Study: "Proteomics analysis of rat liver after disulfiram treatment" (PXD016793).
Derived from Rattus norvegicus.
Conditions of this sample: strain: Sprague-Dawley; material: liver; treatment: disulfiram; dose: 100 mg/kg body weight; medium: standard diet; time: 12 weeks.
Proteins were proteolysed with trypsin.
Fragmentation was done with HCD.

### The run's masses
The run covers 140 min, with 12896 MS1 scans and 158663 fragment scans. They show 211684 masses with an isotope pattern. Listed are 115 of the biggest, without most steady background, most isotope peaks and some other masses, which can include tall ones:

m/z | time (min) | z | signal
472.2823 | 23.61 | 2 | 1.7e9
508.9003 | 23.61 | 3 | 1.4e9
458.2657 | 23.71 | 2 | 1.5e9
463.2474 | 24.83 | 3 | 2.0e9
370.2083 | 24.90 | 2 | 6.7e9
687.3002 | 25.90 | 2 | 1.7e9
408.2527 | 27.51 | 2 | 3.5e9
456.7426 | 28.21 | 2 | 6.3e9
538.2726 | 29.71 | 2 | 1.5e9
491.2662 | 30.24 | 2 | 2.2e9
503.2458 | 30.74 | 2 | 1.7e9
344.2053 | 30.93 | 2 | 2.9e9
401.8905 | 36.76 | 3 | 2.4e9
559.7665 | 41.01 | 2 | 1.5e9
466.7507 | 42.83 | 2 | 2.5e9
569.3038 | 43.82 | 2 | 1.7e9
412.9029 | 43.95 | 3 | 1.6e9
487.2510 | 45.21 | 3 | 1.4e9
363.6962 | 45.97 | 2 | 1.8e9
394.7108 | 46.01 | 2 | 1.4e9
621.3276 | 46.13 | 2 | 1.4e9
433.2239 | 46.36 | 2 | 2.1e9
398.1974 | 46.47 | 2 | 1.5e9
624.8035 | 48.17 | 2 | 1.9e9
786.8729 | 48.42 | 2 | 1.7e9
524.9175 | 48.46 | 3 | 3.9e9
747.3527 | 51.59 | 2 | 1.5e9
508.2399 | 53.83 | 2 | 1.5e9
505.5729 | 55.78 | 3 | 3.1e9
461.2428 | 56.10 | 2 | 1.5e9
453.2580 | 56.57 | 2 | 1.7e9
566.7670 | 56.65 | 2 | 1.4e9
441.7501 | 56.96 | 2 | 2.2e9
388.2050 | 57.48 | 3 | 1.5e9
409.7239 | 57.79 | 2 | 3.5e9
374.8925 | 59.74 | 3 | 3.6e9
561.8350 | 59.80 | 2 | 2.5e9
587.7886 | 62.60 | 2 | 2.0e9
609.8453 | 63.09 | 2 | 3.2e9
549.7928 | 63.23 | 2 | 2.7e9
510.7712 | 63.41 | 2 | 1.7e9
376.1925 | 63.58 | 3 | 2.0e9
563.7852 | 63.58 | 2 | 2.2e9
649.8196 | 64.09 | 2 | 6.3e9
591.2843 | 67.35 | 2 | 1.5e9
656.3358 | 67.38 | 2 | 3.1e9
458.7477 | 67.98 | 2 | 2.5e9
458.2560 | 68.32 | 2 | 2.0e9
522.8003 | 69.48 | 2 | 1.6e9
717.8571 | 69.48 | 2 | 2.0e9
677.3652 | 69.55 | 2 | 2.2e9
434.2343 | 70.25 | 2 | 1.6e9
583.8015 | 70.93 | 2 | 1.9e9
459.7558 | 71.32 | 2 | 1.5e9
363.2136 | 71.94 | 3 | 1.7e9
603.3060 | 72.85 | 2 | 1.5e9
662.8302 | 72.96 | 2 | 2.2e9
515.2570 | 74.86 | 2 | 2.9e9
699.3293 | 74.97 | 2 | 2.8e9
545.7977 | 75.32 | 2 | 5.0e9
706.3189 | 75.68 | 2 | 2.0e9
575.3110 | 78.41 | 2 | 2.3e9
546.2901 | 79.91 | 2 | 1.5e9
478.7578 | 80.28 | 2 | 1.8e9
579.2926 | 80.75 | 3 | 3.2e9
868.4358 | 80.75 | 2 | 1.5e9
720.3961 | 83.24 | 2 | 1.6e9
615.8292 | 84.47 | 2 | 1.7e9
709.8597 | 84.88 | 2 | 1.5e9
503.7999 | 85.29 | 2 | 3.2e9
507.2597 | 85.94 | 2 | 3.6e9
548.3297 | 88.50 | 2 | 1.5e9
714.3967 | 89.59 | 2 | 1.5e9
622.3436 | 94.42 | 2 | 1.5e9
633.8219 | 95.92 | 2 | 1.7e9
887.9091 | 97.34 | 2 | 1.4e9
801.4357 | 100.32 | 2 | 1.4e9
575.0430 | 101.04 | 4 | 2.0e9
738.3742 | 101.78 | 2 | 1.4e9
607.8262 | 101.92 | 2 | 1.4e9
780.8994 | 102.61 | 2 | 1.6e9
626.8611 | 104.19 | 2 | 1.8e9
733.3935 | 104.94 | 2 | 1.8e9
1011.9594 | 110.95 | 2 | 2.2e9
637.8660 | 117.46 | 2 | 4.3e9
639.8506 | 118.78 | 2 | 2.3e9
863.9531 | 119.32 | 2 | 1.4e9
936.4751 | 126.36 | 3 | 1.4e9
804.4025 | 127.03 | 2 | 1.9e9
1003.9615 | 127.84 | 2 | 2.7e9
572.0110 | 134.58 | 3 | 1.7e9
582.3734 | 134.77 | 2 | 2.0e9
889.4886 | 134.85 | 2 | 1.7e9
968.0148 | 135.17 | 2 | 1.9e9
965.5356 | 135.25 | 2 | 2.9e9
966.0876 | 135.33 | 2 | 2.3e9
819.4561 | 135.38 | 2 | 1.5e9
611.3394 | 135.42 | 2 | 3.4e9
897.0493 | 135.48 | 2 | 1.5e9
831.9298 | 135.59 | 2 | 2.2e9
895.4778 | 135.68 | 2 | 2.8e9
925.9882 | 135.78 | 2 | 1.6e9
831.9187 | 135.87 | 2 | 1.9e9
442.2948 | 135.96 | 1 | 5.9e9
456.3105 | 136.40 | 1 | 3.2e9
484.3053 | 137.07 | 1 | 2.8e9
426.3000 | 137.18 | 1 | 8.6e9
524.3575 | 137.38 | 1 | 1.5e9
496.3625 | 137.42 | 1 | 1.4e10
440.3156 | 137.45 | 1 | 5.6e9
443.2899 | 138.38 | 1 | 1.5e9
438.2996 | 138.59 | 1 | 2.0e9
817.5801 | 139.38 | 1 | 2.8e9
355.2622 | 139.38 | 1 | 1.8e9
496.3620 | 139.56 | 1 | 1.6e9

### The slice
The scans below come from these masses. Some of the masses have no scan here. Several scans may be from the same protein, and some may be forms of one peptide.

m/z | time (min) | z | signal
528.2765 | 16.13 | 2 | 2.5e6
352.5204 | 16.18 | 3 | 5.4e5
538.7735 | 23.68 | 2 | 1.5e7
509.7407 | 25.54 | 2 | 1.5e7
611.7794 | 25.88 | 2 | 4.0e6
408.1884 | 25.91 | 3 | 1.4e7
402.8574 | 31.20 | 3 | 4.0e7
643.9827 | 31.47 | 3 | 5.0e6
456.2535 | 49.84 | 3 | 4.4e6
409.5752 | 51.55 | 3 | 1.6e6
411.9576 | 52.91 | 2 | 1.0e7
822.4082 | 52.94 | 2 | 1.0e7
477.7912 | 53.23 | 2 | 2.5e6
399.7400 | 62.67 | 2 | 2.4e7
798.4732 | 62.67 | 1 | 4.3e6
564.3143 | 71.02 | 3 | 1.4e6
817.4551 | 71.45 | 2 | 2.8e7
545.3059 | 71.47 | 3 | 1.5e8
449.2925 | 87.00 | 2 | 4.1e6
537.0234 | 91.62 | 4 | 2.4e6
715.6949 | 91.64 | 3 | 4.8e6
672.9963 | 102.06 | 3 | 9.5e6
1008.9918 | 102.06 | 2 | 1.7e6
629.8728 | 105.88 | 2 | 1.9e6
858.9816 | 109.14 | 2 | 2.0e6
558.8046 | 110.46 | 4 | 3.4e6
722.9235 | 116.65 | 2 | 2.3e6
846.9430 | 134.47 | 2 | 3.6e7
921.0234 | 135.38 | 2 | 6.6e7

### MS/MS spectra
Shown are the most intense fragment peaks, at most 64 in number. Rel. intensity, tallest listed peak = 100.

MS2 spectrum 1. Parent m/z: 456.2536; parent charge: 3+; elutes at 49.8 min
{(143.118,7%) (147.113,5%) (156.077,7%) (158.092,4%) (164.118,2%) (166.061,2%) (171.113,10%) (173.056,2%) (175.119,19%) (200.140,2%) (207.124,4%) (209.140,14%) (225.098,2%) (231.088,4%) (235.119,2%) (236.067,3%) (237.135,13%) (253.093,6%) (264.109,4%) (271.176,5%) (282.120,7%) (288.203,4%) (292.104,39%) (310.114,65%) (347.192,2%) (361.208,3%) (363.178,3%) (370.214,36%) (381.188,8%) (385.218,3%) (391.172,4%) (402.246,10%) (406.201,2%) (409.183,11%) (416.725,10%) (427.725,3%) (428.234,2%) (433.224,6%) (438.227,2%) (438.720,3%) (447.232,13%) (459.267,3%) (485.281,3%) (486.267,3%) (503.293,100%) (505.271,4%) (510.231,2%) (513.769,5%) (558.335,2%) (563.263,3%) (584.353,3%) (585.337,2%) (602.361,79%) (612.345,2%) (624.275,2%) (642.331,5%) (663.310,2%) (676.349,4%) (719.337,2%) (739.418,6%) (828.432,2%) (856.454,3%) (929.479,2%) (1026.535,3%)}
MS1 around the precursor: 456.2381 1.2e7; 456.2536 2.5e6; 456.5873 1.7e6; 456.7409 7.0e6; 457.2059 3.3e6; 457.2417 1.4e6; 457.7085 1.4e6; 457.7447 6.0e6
Best candidate: VAVAPTSVHSSVGR
Conf.: 0.85
Peak assignments: a2 143.118, y1-NH3 158.092, b2 171.113, y1 175.119, y5 505.271, y10++ 513.769, y6 642.331, y8 828.432, y9 929.479, y10 1026.535

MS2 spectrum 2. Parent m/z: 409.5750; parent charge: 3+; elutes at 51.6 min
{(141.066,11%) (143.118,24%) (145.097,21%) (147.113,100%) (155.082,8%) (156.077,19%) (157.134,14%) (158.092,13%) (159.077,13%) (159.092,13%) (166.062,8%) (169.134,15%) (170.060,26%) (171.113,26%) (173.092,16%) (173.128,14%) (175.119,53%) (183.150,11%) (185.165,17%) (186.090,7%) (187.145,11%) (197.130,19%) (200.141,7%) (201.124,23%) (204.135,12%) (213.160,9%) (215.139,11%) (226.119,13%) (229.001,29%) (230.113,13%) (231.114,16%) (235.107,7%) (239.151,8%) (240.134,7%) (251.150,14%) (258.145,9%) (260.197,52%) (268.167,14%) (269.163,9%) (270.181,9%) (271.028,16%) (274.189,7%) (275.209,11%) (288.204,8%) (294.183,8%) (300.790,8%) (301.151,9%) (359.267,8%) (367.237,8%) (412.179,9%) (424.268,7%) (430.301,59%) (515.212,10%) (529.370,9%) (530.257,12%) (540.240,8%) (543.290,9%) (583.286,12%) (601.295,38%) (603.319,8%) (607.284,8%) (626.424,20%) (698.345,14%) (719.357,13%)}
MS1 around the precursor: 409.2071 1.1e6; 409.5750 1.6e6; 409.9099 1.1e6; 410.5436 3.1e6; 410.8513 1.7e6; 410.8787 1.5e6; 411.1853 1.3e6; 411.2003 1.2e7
Best candidate: ATQKGDPVAVLK
Conf.: 0.99
Peak assignments: a2 145.097, y1 147.113, b2-H2O 155.082, b2 173.092, y2 260.197, PVA internal 268.167, VAV internal 270.181, b3 301.151, y3 359.267, PVAV internal 367.237, y4 430.301, y5 529.370, b6-H2O 583.286, b6 601.295, y6 626.424, b7 698.345

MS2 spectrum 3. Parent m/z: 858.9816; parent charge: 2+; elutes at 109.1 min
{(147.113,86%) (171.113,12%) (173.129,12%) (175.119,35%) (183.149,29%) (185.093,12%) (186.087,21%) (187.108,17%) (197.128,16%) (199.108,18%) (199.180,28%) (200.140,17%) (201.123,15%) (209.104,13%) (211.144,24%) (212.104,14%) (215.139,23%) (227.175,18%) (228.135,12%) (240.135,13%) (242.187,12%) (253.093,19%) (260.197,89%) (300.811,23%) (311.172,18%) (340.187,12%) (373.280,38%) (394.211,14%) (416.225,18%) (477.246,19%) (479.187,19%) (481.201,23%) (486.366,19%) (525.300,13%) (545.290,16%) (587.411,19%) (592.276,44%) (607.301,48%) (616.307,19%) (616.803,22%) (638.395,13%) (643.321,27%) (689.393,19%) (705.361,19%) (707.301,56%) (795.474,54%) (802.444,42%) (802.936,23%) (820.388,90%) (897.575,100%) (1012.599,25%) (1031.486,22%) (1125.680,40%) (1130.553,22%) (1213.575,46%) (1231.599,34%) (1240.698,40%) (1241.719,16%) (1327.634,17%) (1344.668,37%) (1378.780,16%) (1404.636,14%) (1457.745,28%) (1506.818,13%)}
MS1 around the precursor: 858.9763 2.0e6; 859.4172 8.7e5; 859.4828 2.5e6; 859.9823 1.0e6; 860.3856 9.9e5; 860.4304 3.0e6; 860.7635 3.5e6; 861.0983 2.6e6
Best candidate: IPEHDLDPNVTIILK
Conf.: 0.99
Peak assignments: y1 147.113, VT-CO internal 173.129, a2 183.149, TI-H2O internal 197.128, II-CO internal 199.180, VT internal 201.123, b2 211.144, PN internal 212.104, TI internal 215.139, II internal 227.175, y2-H2O 242.187, HD internal 253.093, y2 260.197, PNV internal 311.172, b3 340.187, y3 373.280, b4 477.246, PEHD internal 479.187, HDLD internal 481.201, y4 486.366, PNVTI internal 525.300, y5 587.411, b5 592.276, b11-H2O++ 607.301, b11++ 616.307, b11++ 13C 616.803, y12++ 689.393, b6 705.361, PEHDLD internal 707.301, y14++ 802.444, b7 820.388, y8 897.575, y9 1012.599, b9 1031.486, y10 1125.680, b10 1130.553, b11-H2O 1213.575, b11 1231.599, y11 1240.698, b12-NH3 1327.634, b12 1344.668, b13 1457.745, y13 1506.818

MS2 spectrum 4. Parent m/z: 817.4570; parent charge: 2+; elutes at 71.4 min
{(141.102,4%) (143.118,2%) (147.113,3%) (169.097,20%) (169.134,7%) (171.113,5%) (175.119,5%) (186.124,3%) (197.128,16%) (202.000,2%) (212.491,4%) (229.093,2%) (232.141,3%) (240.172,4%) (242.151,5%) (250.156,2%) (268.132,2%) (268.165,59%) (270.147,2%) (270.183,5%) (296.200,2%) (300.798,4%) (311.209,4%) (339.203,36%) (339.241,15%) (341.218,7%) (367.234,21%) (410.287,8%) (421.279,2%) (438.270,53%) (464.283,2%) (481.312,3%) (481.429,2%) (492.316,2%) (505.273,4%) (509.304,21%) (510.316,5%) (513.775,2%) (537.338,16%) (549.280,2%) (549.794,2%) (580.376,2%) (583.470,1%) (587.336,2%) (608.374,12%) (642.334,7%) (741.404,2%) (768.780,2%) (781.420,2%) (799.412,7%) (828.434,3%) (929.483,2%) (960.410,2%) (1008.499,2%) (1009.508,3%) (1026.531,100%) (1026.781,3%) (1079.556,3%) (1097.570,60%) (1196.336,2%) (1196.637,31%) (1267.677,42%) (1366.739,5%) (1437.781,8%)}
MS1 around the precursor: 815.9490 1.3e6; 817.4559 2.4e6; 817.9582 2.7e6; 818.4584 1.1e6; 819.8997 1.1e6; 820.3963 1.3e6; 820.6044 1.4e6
Compared with scan 1, the neutral mass is about 267.16 Da heavier. Shared peaks include that scan's y1, y5, y6, y8, y9, y10 and y10++. Moved by the same mass: that scan's b2 to 438.270 (b5 here).
Best candidate: VPAVAVAPTSVHSSVGR
Conf.: 0.99
Peak assignments: PA-CO internal 141.102, AV-CO internal 143.118, PA internal 169.097, a2 169.134, AV internal 171.113, y1 175.119, b2 197.128, y2 232.141, a3 240.172, AVA internal 242.151, b3-H2O 250.156, b3 268.165, APT internal 270.147, VAV internal 270.183, PAVA internal 339.203, a4 339.241, AVAV internal 341.218, b4 367.234, b5 438.270, y5 505.273, y10++ 513.775, b6 537.338, b7 608.374, y6 642.334, y7 741.404, y8 828.434, y9 929.483, y10-NH3 1009.508, y10 1026.531, y11-H2O 1079.556, y11 1097.570, y12 1196.637, y13 1267.677, y14 1366.739, y15 1437.781

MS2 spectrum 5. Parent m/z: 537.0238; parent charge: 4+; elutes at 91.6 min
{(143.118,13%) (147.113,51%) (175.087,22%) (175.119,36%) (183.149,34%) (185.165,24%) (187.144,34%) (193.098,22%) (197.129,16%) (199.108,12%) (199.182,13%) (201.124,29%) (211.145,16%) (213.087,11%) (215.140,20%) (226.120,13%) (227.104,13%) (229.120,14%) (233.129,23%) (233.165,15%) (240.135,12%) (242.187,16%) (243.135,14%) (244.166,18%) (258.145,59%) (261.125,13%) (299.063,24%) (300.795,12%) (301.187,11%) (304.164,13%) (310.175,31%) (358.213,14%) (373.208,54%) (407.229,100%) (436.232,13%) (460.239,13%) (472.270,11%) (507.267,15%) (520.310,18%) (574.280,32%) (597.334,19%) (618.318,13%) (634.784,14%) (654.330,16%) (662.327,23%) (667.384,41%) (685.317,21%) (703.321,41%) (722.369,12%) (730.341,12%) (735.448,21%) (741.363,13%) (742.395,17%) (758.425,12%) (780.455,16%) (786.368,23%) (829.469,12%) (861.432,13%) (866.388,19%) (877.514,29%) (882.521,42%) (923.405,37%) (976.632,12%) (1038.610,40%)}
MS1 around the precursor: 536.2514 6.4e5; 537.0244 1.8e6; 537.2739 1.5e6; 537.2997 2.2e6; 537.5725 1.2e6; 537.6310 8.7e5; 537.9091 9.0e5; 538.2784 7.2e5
Best candidate: KKGEPGPPDC(cam)DSPLFLPYK
Conf.: 0.90
Peak assignments: y1 147.113, y2 310.175, PLF internal 358.213, y3 407.229, y4 520.310, b6 597.334, b12++ 634.784, y5 667.384, y6 780.455, y7 877.514
Probably mixed in: IKPTRPLGLFVGYENSPEK (4+), giving b2 242.187, y3 373.208, y4 460.239, y5 574.280, y6 703.321, y7 866.388, y8 923.405, b9 976.632

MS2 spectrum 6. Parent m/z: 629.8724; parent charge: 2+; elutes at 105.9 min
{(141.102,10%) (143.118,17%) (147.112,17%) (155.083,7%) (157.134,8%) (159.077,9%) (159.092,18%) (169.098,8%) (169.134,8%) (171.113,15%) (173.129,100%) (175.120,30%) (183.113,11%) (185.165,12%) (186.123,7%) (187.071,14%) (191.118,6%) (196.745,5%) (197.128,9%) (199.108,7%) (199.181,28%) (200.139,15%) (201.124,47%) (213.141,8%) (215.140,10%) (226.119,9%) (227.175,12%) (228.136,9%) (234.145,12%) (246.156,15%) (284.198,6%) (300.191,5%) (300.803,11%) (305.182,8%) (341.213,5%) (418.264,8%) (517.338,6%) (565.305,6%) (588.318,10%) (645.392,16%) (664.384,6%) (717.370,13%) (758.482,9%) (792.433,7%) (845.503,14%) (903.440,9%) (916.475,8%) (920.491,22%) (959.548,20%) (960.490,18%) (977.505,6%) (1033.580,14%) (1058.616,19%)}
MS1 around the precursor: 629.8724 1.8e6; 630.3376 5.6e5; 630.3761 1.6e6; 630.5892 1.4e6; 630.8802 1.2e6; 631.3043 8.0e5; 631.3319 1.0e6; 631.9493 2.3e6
Best candidate: SIVNSIQVLASK
Conf.: 0.99
Peak assignments: y1 147.112, AS internal 159.077, a2 173.129, b2-H2O 183.113, QV-CO internal 200.139, b2 201.124, QV internal 228.136, y2 234.145, VLA internal 284.198, b3 300.191, y3 305.182, y4 418.264, y5 517.338, y6 645.392, y7 758.482, y8 845.503, y9 959.548, y10 1058.616

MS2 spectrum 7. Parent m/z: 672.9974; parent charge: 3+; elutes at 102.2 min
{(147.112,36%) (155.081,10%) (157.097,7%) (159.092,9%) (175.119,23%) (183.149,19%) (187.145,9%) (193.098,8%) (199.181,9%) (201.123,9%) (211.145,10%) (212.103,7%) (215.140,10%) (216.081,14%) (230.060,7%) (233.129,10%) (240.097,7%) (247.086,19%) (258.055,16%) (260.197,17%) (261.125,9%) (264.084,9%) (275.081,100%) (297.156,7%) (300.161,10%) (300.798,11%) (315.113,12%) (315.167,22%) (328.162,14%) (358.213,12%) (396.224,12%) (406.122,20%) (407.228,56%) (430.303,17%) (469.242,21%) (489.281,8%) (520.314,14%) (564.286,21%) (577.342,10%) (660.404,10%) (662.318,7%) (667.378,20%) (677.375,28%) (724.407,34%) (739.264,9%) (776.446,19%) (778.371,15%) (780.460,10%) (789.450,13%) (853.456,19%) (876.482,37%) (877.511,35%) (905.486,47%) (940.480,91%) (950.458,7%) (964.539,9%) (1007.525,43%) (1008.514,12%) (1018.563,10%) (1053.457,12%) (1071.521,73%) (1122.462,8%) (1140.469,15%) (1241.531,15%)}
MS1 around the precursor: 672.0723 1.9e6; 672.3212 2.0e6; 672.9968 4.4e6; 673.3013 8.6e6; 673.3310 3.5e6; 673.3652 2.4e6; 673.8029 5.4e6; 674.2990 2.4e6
Against scan 5, this peptide measures about 128.10 Da lighter. The peaks in common include that scan's y1, y3, y4, y5, y6 and y7. Shifted by that mass: scan 5's b6 to 469.242 (b5 here).
Best candidate: KGEPGPPDC(cam)DSPLFLPYK
Conf.: 0.99
Peak assignments: y1 147.112, b3-H2O 297.156, b3 315.167, PLF internal 358.213, y3 407.228, b5 469.242, y4 520.314, y5 667.378, b8 778.371, y6 780.460, y7 877.511, y8 964.539, b11-H2O 1122.462, b11 1140.469
Probably mixed in: NC(cam)MSEFM(ox)GLIK (2+), giving y2 260.197, b2 275.081, b3 406.122, y4 430.303, y6 724.407, y8 940.480, y9 1071.521

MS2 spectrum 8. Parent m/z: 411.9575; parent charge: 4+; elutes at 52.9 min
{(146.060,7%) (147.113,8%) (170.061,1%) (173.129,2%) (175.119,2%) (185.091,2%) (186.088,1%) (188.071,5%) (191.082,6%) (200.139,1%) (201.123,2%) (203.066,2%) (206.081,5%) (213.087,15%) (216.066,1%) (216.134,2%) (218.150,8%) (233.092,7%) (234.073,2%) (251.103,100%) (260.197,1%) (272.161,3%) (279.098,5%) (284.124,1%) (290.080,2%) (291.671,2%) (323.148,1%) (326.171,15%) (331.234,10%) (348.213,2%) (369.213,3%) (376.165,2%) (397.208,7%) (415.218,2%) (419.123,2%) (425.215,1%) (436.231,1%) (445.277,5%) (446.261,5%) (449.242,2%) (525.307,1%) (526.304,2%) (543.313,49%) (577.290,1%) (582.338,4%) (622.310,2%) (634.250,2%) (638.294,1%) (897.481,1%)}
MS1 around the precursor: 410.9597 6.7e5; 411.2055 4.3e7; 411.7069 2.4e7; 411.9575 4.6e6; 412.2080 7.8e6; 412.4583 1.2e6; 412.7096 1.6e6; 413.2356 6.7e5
Best candidate: SKC(cam)EELSDLHGQLK at M+1
Conf.: 0.90
Peak assignments: y1 147.113, b2 216.134, y2 260.197, y5++ 291.671, y6++ 348.213, b3 376.165, y4 445.277, y8++ 449.242, y5 582.338, b5 634.250, y8 897.481

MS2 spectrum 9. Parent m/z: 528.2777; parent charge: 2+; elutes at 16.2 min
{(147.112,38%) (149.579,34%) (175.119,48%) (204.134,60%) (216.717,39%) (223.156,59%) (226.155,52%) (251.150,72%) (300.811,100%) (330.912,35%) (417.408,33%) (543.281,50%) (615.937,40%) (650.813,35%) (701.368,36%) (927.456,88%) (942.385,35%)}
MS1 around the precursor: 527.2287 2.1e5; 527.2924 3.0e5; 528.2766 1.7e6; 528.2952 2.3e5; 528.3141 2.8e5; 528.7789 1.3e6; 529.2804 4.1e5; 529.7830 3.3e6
Best candidate: KPEGTPNQGK
Conf.: 0.99
Peak assignments: y1 147.112, y2 204.134, b2 226.155, y5 543.281, y7 701.368, y9 927.456

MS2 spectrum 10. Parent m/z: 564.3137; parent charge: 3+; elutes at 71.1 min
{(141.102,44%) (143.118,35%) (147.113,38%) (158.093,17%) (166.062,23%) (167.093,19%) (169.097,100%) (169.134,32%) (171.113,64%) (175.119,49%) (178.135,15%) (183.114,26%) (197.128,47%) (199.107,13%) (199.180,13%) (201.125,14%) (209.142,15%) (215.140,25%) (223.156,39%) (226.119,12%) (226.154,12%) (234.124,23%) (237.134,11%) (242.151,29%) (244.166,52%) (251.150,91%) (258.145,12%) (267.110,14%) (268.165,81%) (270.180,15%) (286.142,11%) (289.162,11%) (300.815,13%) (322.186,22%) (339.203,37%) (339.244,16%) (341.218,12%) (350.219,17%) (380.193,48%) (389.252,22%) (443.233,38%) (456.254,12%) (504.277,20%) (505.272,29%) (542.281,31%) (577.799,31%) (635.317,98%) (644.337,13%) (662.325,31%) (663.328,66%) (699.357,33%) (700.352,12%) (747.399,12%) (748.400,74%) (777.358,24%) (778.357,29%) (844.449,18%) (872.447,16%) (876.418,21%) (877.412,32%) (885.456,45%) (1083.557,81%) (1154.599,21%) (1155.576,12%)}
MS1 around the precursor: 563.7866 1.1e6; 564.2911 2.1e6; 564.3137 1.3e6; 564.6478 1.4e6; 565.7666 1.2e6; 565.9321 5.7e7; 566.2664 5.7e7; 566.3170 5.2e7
Compared with scan 4, this peptide measures about 57.02 Da heavier. The peaks in common include scan 4's b2, b3, y1 and y5. Moved by the same mass, divided by the ion's charge: that scan's y6 to 699.357, y8 to 885.456, y10 to 1083.557, y10++ to 542.281, y11 to 1154.599.
Best candidate: VPAVAVAPTSVH(cam)SSVGR
Conf.: 0.75
Peak assignments: y1-NH3 158.093, a2 169.134, y1 175.119, b2 197.128, AVA internal 242.151, b3 268.165, VAV internal 270.180, PTS internal 286.142, PAVA internal 339.203, AVAV internal 341.218, y8++ 443.233, y5 505.272, y10++ 542.281, y11++ 577.799, y6 699.357, y8 885.456, y10 1083.557, y11 1154.599

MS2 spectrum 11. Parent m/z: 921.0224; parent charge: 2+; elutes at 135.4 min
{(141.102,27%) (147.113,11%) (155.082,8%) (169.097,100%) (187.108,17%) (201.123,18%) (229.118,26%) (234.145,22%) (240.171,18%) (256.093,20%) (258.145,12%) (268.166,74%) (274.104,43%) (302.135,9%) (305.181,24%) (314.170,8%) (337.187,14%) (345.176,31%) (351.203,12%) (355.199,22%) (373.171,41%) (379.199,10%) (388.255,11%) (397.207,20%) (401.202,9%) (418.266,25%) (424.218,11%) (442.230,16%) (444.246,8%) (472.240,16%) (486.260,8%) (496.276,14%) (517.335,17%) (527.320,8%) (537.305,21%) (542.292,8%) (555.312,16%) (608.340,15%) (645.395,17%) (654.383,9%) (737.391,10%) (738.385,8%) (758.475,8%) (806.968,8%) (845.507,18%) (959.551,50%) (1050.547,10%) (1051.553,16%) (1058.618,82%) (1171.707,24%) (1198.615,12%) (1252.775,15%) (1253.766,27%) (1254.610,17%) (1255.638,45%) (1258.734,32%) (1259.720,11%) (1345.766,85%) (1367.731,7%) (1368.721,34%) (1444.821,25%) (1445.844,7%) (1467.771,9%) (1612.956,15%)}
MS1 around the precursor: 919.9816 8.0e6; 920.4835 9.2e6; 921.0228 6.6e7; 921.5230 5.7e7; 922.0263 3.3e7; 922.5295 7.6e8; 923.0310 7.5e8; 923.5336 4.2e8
Relative to scan 6, this peptide measures about 582.30 Da heavier. Recurring here: that scan's y3, y4, y5, y6, y7, y8, y9 and y10.
Best candidate: VEPAVSSIVNSIQVLASK
Conf.: 0.99
Peak assignments: y1 147.113, a2 201.123, b2 229.118, y2 234.145, AVS internal 258.145, PAV internal 268.166, y3 305.181, AVSS internal 345.176, PAVS internal 355.199, b4-H2O 379.199, b4 397.207, y4 418.266, PAVSS internal 442.230, b5 496.276, y5 517.335, PAVSSI internal 555.312, y6 645.395, y7 758.475, y16++ 806.968, y8 845.507, y9 959.551, y10 1058.618, y11 1171.707, y12 1258.734, y13 1345.766
Probably mixed in: ASDVVLGFAELEGYLQK (2+), giving b3 274.104, b4 373.171, y3 388.255, b5 472.240, y5 608.340, y9 1050.547

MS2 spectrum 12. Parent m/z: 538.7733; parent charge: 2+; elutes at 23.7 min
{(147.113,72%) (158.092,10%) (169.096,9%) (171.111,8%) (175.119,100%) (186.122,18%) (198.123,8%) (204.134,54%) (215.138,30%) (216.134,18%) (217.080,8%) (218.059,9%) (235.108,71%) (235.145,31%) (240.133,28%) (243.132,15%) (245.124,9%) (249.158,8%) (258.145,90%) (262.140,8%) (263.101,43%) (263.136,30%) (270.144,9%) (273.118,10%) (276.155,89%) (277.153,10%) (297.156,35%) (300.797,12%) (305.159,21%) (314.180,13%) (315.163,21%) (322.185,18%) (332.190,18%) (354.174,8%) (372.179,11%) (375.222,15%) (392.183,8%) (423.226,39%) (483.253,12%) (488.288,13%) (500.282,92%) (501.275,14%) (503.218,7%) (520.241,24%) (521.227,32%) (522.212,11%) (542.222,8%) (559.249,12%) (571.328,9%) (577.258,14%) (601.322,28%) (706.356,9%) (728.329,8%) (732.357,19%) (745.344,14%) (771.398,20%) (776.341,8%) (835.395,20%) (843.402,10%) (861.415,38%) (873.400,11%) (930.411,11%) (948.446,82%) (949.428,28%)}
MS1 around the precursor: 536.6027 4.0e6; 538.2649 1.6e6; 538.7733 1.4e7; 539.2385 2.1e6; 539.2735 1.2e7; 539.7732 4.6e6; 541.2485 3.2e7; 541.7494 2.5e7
Best candidate: KSEMTPAQGK
Conf.: 0.99
Peak assignments: y1 147.113, y2-H2O 186.122, b2-H2O 198.123, y2 204.134, b2 216.134, TPA internal 270.144, PAQ internal 297.156, y3-H2O 314.180, y3-NH3 315.163, y3 332.190, PAQG internal 354.174, y5-NH3 483.253, y5 500.282, b5-H2O 559.249, b5 577.258, y6 601.322, b7-NH3 728.329, y7 732.357, b7 745.344, y8-H2O 843.402, y8 861.415, b8 873.400, y9 948.446

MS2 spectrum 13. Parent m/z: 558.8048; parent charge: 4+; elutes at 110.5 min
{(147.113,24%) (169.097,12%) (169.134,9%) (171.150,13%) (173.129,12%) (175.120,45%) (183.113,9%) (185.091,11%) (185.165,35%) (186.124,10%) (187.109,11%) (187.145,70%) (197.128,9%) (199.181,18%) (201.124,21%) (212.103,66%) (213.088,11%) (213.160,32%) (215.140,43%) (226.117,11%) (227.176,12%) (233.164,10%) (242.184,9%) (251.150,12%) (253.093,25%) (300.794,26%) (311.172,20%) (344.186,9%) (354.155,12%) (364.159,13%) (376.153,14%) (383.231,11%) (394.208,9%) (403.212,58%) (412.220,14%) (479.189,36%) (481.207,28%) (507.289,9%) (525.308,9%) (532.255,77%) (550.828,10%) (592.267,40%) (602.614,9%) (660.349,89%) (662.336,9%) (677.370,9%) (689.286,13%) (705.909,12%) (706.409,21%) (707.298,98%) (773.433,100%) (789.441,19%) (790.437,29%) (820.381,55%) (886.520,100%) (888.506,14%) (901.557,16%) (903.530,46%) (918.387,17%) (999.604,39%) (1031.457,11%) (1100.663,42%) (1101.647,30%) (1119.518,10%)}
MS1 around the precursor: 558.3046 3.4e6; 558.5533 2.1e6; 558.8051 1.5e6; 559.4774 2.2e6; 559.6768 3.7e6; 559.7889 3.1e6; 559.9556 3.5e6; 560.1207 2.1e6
Best candidate: IPEHDLDPNVTIILKEPMR at M+2
Conf.: 0.95
Peak assignments: y1 175.120, PNV internal 311.172, PEH internal 364.159, y3 403.212, PNVT internal 412.220, PEHD internal 479.189, HDLD internal 481.207, y4 532.255, y9++ 550.828, b5 592.267, y5 660.349, y12++ 705.909, y12++ 13C 706.409, PEHDLD internal 707.298, y6 773.433, b7 820.381, y7 886.520, y8 999.604, y9 1100.663

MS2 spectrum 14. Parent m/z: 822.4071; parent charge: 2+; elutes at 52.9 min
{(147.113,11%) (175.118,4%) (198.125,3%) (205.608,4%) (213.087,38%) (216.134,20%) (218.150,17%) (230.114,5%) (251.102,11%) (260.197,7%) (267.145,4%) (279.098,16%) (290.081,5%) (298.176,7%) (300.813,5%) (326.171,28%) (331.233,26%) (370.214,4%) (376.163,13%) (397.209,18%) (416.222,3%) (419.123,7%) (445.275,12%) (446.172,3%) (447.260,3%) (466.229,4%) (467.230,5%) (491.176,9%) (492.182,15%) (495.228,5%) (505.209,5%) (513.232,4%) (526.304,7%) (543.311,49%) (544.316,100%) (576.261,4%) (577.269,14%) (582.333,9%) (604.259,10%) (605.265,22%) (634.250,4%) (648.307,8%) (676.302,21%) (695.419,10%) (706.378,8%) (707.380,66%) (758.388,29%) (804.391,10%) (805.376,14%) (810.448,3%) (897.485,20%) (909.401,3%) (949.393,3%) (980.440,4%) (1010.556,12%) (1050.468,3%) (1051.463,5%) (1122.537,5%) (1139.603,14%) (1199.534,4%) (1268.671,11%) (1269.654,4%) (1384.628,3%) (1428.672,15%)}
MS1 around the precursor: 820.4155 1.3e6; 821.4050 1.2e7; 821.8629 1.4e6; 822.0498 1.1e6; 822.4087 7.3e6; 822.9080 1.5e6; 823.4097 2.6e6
Best candidate: SKC(cam)EELSDLHGQLK
Conf.: 0.99
Peak assignments: y1 147.113, b2-H2O 198.125, b2 216.134, y2 260.197, b3 376.163, y7-NH3++ 397.209, C(cam)EE internal 419.123, y4 445.275, b4 505.209, y5 582.333, b5 634.250, y6 695.419, y7 810.448, y8 897.485, b8 949.393, y9 1010.556, y10 1139.603, b10 1199.534, b12 1384.628, y12 1428.672

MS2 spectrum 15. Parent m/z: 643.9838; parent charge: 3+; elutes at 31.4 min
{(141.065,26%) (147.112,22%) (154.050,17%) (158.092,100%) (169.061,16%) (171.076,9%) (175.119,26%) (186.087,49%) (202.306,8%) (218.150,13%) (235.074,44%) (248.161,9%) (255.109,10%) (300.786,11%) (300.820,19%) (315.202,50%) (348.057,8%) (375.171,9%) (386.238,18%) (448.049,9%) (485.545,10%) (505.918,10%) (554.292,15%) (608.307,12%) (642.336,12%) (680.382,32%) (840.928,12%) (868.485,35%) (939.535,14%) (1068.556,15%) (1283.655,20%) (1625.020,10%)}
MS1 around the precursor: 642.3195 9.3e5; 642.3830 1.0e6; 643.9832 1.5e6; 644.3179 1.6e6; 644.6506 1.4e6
Best candidate: NASM(ox)VQSQEAPKQEAPAK
Conf.: 0.99
Peak assignments: y1 147.112, a2 158.092, b2-NH3 169.061, b2 186.087, y2 218.150, SM(ox) internal 235.074, b3-H2O 255.109, y3 315.202, M(ox)VQ internal 375.171, y4 386.238, PKQEA internal 554.292, y12++ 642.336, y8 868.485, y9 939.535, y10 1068.556, y12 1283.655

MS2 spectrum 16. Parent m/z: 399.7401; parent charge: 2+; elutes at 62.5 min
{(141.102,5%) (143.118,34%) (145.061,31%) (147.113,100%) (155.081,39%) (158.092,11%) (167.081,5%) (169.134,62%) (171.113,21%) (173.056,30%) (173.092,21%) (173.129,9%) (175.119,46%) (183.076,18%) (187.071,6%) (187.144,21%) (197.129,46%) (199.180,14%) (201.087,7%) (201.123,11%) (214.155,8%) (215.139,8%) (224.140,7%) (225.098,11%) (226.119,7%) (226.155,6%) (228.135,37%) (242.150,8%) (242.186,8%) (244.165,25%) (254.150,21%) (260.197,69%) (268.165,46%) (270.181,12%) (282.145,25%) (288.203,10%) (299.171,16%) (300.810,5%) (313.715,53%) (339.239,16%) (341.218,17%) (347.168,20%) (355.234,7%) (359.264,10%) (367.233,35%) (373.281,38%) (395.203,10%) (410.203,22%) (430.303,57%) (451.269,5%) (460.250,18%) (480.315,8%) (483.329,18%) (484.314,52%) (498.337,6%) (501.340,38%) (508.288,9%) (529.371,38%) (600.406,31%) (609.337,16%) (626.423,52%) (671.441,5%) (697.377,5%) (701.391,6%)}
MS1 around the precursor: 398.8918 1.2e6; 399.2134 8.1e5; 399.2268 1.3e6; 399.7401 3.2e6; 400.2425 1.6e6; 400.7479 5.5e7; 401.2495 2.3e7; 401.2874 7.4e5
Against scan 2, this peptide measures about 428.24 Da lighter. The peaks in common include scan 2's y1, y2, y3, y4, y5 and y6. Moved by the same mass: scan 2's b6 to 173.056 (b2 here).
Best candidate: GDPVAVLK
Conf.: 0.99
Peak assignments: a2 145.061, y1 147.113, b2 173.056, y2-H2O 242.186, y2 260.197, PVA internal 268.165, VAV internal 270.181, y6++ 313.715, y3 359.264, PVAV internal 367.233, y4 430.303, PVAVL internal 480.315, y5 529.371, y6 626.423

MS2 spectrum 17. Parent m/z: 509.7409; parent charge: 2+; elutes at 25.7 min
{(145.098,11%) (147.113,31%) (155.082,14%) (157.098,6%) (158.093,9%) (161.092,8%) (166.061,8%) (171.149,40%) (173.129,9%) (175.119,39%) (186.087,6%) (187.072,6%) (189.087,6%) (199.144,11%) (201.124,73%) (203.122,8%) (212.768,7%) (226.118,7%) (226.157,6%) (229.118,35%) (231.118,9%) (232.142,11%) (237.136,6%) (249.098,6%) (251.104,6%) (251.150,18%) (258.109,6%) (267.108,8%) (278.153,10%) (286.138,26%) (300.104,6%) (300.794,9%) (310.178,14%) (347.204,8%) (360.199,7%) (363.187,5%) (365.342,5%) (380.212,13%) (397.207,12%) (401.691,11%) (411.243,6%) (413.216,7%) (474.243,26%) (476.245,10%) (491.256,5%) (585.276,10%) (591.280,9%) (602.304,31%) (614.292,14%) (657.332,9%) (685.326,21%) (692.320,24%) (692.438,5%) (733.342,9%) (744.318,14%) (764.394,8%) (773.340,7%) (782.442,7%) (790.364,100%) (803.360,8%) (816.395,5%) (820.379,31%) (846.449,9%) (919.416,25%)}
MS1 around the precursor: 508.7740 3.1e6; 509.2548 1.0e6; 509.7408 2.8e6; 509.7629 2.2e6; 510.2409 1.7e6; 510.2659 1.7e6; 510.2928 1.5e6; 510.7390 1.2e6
Best candidate: VEGMQNQGR
Conf.: 0.99
Peak assignments: y1-NH3 158.093, y1 175.119, QG internal 186.087, EG internal 187.072, a2 201.124, b2 229.118, y2 232.142, b3 286.138, y3 360.199, y4 474.243, y5-NH3 585.276, y5 602.304, y6 733.342, y7-NH3 773.340, y7 790.364, y8 919.416
Probably mixed in: DREVNAVDSEHEK (3+), giving y1 147.113, y3 413.216, b5 614.292, b6 685.326, y6 744.318

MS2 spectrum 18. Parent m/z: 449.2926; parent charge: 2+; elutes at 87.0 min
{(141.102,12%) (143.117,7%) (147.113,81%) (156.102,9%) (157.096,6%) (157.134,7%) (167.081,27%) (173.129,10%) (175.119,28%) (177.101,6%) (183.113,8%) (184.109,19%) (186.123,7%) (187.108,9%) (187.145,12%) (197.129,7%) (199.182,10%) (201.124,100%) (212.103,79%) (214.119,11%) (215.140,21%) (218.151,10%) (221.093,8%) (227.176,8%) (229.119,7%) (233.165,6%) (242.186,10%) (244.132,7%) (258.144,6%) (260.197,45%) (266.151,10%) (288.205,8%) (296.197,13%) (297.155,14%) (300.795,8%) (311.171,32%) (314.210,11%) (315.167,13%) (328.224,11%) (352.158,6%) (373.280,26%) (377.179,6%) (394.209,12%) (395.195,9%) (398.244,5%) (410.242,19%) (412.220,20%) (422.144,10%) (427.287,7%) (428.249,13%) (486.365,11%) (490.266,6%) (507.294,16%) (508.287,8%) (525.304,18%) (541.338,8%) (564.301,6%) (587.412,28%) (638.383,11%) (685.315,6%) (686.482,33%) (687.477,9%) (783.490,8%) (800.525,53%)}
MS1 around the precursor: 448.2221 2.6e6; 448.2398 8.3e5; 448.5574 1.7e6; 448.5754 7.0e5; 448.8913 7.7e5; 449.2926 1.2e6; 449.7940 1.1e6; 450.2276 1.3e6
Compared with scan 3, this peptide measures about 819.38 Da lighter. Shared peaks include scan 3's y1, y2, y3, y4 and y5. Moved by the same mass: that scan's b9 to 212.103 (b2 here), b10 to 311.171 (b3 here), b11 to 412.220 (b4 here).
Best candidate: PNVTIILK
Conf.: 0.99
Peak assignments: y1 147.113, VT-CO internal 173.129, VT-H2O internal 183.113, a2 184.109, NV-CO internal 186.123, TI-CO internal 187.145, TI-H2O internal 197.129, II-CO internal 199.182, VT internal 201.124, b2 212.103, NV internal 214.119, TI internal 215.140, II internal 227.176, y2-H2O 242.186, y2 260.197, VTI-H2O internal 296.197, NVT-H2O internal 297.155, b3 311.171, VTI internal 314.210, NVT internal 315.167, TII internal 328.224, y3 373.280, b4-H2O 394.209, b4-NH3 395.195, b4 412.220, NVTI internal 428.249, y4 486.365, b5-H2O 507.294, b5 525.304, y5 587.412, b6 638.383, y6 686.482, y7-NH3 783.490, y7 800.525

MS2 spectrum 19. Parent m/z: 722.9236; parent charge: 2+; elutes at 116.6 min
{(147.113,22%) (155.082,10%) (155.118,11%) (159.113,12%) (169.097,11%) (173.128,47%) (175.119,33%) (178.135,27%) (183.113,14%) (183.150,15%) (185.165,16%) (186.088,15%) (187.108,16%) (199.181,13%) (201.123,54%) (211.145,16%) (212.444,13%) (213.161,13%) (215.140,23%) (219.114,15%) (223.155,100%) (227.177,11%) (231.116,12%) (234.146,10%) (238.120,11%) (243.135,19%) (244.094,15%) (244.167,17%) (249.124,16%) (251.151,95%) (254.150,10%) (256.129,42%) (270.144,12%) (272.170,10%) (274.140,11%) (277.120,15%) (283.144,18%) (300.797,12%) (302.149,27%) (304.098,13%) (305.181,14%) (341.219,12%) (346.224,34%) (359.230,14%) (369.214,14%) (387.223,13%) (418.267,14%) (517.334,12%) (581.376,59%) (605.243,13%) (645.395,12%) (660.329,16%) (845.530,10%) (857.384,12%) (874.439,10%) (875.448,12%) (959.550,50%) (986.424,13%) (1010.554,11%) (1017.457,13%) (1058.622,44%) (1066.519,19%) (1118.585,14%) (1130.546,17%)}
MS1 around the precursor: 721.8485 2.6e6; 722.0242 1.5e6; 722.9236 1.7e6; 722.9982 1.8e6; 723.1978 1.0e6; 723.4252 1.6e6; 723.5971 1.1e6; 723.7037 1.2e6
Against scan 6, the neutral mass is about 186.10 Da heavier. Shared peaks include scan 6's y1, y2, y3, y4, y5, y6, y9 and y10. Shifted by that mass: that scan's b2 to 387.223 (b4 here).
Best candidate: VSSIVNSIQVLASK
Conf.: 0.99
Peak assignments: y1 147.113, a2 159.113, b2-H2O 169.097, b2 187.108, y2 234.146, b3-H2O 256.129, b3 274.140, y3 305.181, IQV internal 341.219, a4 359.230, b4-H2O 369.214, b4 387.223, y4 418.267, y5 517.334, y6 645.395, y9 959.550, b10-NH3 1010.554, y10 1058.622

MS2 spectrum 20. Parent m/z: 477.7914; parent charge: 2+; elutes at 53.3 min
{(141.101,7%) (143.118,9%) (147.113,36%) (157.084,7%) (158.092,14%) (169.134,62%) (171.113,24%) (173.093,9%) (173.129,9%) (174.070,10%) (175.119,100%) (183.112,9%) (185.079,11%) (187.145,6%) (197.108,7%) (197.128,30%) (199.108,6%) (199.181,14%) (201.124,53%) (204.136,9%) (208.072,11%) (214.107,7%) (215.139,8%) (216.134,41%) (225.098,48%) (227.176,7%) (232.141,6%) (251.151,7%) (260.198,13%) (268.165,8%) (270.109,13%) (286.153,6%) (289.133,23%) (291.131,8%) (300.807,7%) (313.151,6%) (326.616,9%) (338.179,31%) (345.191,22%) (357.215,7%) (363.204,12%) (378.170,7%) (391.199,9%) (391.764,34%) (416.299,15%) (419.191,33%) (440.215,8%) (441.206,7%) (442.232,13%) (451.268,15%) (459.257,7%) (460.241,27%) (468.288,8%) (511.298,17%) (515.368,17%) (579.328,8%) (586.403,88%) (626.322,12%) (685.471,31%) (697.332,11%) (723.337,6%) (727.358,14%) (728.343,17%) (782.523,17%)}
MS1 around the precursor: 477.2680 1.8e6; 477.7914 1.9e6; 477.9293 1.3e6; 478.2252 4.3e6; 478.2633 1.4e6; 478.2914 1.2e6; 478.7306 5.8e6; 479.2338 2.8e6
Compared with scan 16, this peptide measures about 156.10 Da heavier. Moved by the same mass: scan 16's y2 to 416.299 (y3 here), y3 to 515.368 (y4 here), y4 to 586.403 (y5 here), y5 to 685.471 (y6 here), y6 to 782.523 (y7 here).
Best candidate: GDPVAVLKR
Conf.: 0.99
Peak assignments: y1-NH3 158.092, y1 175.119, PVA internal 268.165, b3 270.109, y7++ 391.764, y3 416.299, b5 440.215, y4 515.368, y5 586.403, y6 685.471, y7 782.523

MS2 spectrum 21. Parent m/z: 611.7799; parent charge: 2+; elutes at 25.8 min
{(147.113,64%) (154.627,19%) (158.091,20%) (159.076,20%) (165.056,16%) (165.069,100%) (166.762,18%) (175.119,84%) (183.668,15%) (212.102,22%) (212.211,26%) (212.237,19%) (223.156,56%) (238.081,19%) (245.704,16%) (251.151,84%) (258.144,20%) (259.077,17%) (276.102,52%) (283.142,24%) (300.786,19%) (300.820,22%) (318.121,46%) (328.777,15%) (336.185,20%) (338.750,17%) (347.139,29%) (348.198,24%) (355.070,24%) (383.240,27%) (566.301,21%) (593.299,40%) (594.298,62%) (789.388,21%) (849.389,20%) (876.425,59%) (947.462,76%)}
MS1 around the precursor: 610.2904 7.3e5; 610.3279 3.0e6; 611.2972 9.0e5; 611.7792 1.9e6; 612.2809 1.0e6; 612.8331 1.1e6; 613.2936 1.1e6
Best candidate: M(ox)QASYQDHVK
Conf.: 0.99
Peak assignments: y1 147.113, b2-CH4SO 212.102, b2-NH3 259.077, b2 276.102, b3-CH4SO 283.142, b3 347.139, y3 383.240, y6 789.388, y7 876.425, y8 947.462

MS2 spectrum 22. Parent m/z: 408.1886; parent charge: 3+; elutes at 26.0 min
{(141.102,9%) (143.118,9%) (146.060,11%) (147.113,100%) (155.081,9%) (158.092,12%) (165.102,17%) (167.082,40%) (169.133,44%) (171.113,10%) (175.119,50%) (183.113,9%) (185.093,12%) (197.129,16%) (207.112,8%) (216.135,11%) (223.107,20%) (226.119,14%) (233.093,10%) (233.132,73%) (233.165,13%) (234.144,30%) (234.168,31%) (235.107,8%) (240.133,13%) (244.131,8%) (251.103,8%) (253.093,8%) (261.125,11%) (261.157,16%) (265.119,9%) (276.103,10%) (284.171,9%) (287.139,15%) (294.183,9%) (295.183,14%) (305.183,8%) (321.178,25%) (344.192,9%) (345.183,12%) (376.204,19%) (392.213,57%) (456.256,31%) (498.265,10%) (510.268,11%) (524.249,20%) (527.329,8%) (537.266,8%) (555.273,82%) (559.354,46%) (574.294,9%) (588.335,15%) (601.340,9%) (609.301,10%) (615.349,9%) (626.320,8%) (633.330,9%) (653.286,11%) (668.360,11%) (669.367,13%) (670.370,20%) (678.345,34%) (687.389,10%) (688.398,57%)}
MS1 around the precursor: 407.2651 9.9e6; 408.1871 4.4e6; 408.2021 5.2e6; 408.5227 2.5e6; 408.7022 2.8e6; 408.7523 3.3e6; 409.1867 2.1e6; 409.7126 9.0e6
Best candidate: M(ox)QASYQDHVK
Conf.: 0.90
Peak assignments: y1 147.113, b2 276.103, y4 498.265, y5-NH3 609.301, y5 626.320

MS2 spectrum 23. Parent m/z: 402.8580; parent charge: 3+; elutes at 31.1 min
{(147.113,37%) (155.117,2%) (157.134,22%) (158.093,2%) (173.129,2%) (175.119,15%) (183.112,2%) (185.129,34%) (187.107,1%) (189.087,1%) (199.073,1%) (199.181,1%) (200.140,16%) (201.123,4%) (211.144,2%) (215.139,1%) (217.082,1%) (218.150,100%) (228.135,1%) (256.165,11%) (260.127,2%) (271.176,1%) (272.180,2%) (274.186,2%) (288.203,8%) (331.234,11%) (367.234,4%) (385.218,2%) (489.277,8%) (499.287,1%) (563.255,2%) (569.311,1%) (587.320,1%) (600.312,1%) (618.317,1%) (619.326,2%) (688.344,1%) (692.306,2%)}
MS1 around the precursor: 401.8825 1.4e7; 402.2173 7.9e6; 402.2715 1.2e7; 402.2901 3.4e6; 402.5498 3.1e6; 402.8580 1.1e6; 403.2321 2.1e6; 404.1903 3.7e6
Best candidate: MQASYQDHVK
Conf.: 0.50
Peak assignments: y1 147.113

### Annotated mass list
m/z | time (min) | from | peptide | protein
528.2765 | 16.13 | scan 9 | KPEGTPNQGK | Rrbp1
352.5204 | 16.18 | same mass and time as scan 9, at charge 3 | KPEGTPNQGK | Rrbp1
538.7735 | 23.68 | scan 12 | KSEMTPAQGK | Rrbp1
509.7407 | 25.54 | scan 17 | VEGMQNQGR | Rrbp1
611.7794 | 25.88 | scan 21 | M(ox)QASYQDHVK | Rrbp1
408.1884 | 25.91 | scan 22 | M(ox)QASYQDHVK | Rrbp1
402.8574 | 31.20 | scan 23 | MQASYQDHVK (uncertain) | Rrbp1, if the peptide is right
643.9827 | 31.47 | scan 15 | NASM(ox)VQSQEAPKQEAPAK | Rrbp1
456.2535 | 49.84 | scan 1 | VAVAPTSVHSSVGR | Rrbp1
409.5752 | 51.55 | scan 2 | ATQKGDPVAVLK | Rrbp1
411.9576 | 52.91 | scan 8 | SKC(cam)EELSDLHGQLK at M+1 | Rrbp1
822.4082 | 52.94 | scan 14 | SKC(cam)EELSDLHGQLK | Rrbp1
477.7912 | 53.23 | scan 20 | GDPVAVLKR | Rrbp1
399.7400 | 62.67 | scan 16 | GDPVAVLK | Rrbp1
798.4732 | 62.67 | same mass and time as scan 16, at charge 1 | GDPVAVLK | Rrbp1
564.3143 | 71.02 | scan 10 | VPAVAVAPTSVH(cam)SSVGR (uncertain) | Rrbp1, if the peptide is right
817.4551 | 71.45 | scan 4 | VPAVAVAPTSVHSSVGR | Rrbp1
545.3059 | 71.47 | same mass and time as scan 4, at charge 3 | VPAVAVAPTSVHSSVGR | Rrbp1
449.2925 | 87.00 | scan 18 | PNVTIILK | Rrbp1
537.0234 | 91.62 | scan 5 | KKGEPGPPDC(cam)DSPLFLPYK | Rrbp1
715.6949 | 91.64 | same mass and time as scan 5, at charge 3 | KKGEPGPPDC(cam)DSPLFLPYK | Rrbp1
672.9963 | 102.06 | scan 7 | KGEPGPPDC(cam)DSPLFLPYK | Rrbp1
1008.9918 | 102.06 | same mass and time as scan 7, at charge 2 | KGEPGPPDC(cam)DSPLFLPYK | Rrbp1
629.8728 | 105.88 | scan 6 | SIVNSIQVLASK | Rrbp1
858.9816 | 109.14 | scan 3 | IPEHDLDPNVTIILK | Rrbp1
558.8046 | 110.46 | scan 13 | IPEHDLDPNVTIILKEPMR at M+2 | Rrbp1
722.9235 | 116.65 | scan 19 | VSSIVNSIQVLASK | Rrbp1
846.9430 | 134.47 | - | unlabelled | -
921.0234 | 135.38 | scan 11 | VEPAVSSIVNSIQVLASK | Rrbp1

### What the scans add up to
- Scans 1, 2, 3, 4, 5, 6, 7, 8, 9, 11, 12, 13, 14, 15, 16, 17, 18, 19, 20, 21 and 22: 19 peptides of Ribosome-binding protein 1 (Rrbp1, F1M853). These scans cover residues 83-118, 149-166, 421-430, 522-530, 651-678, 683-701, 738-750, 812-821 and 981-994 of its 1453 residues. Scans 10 and 23 may belong here too.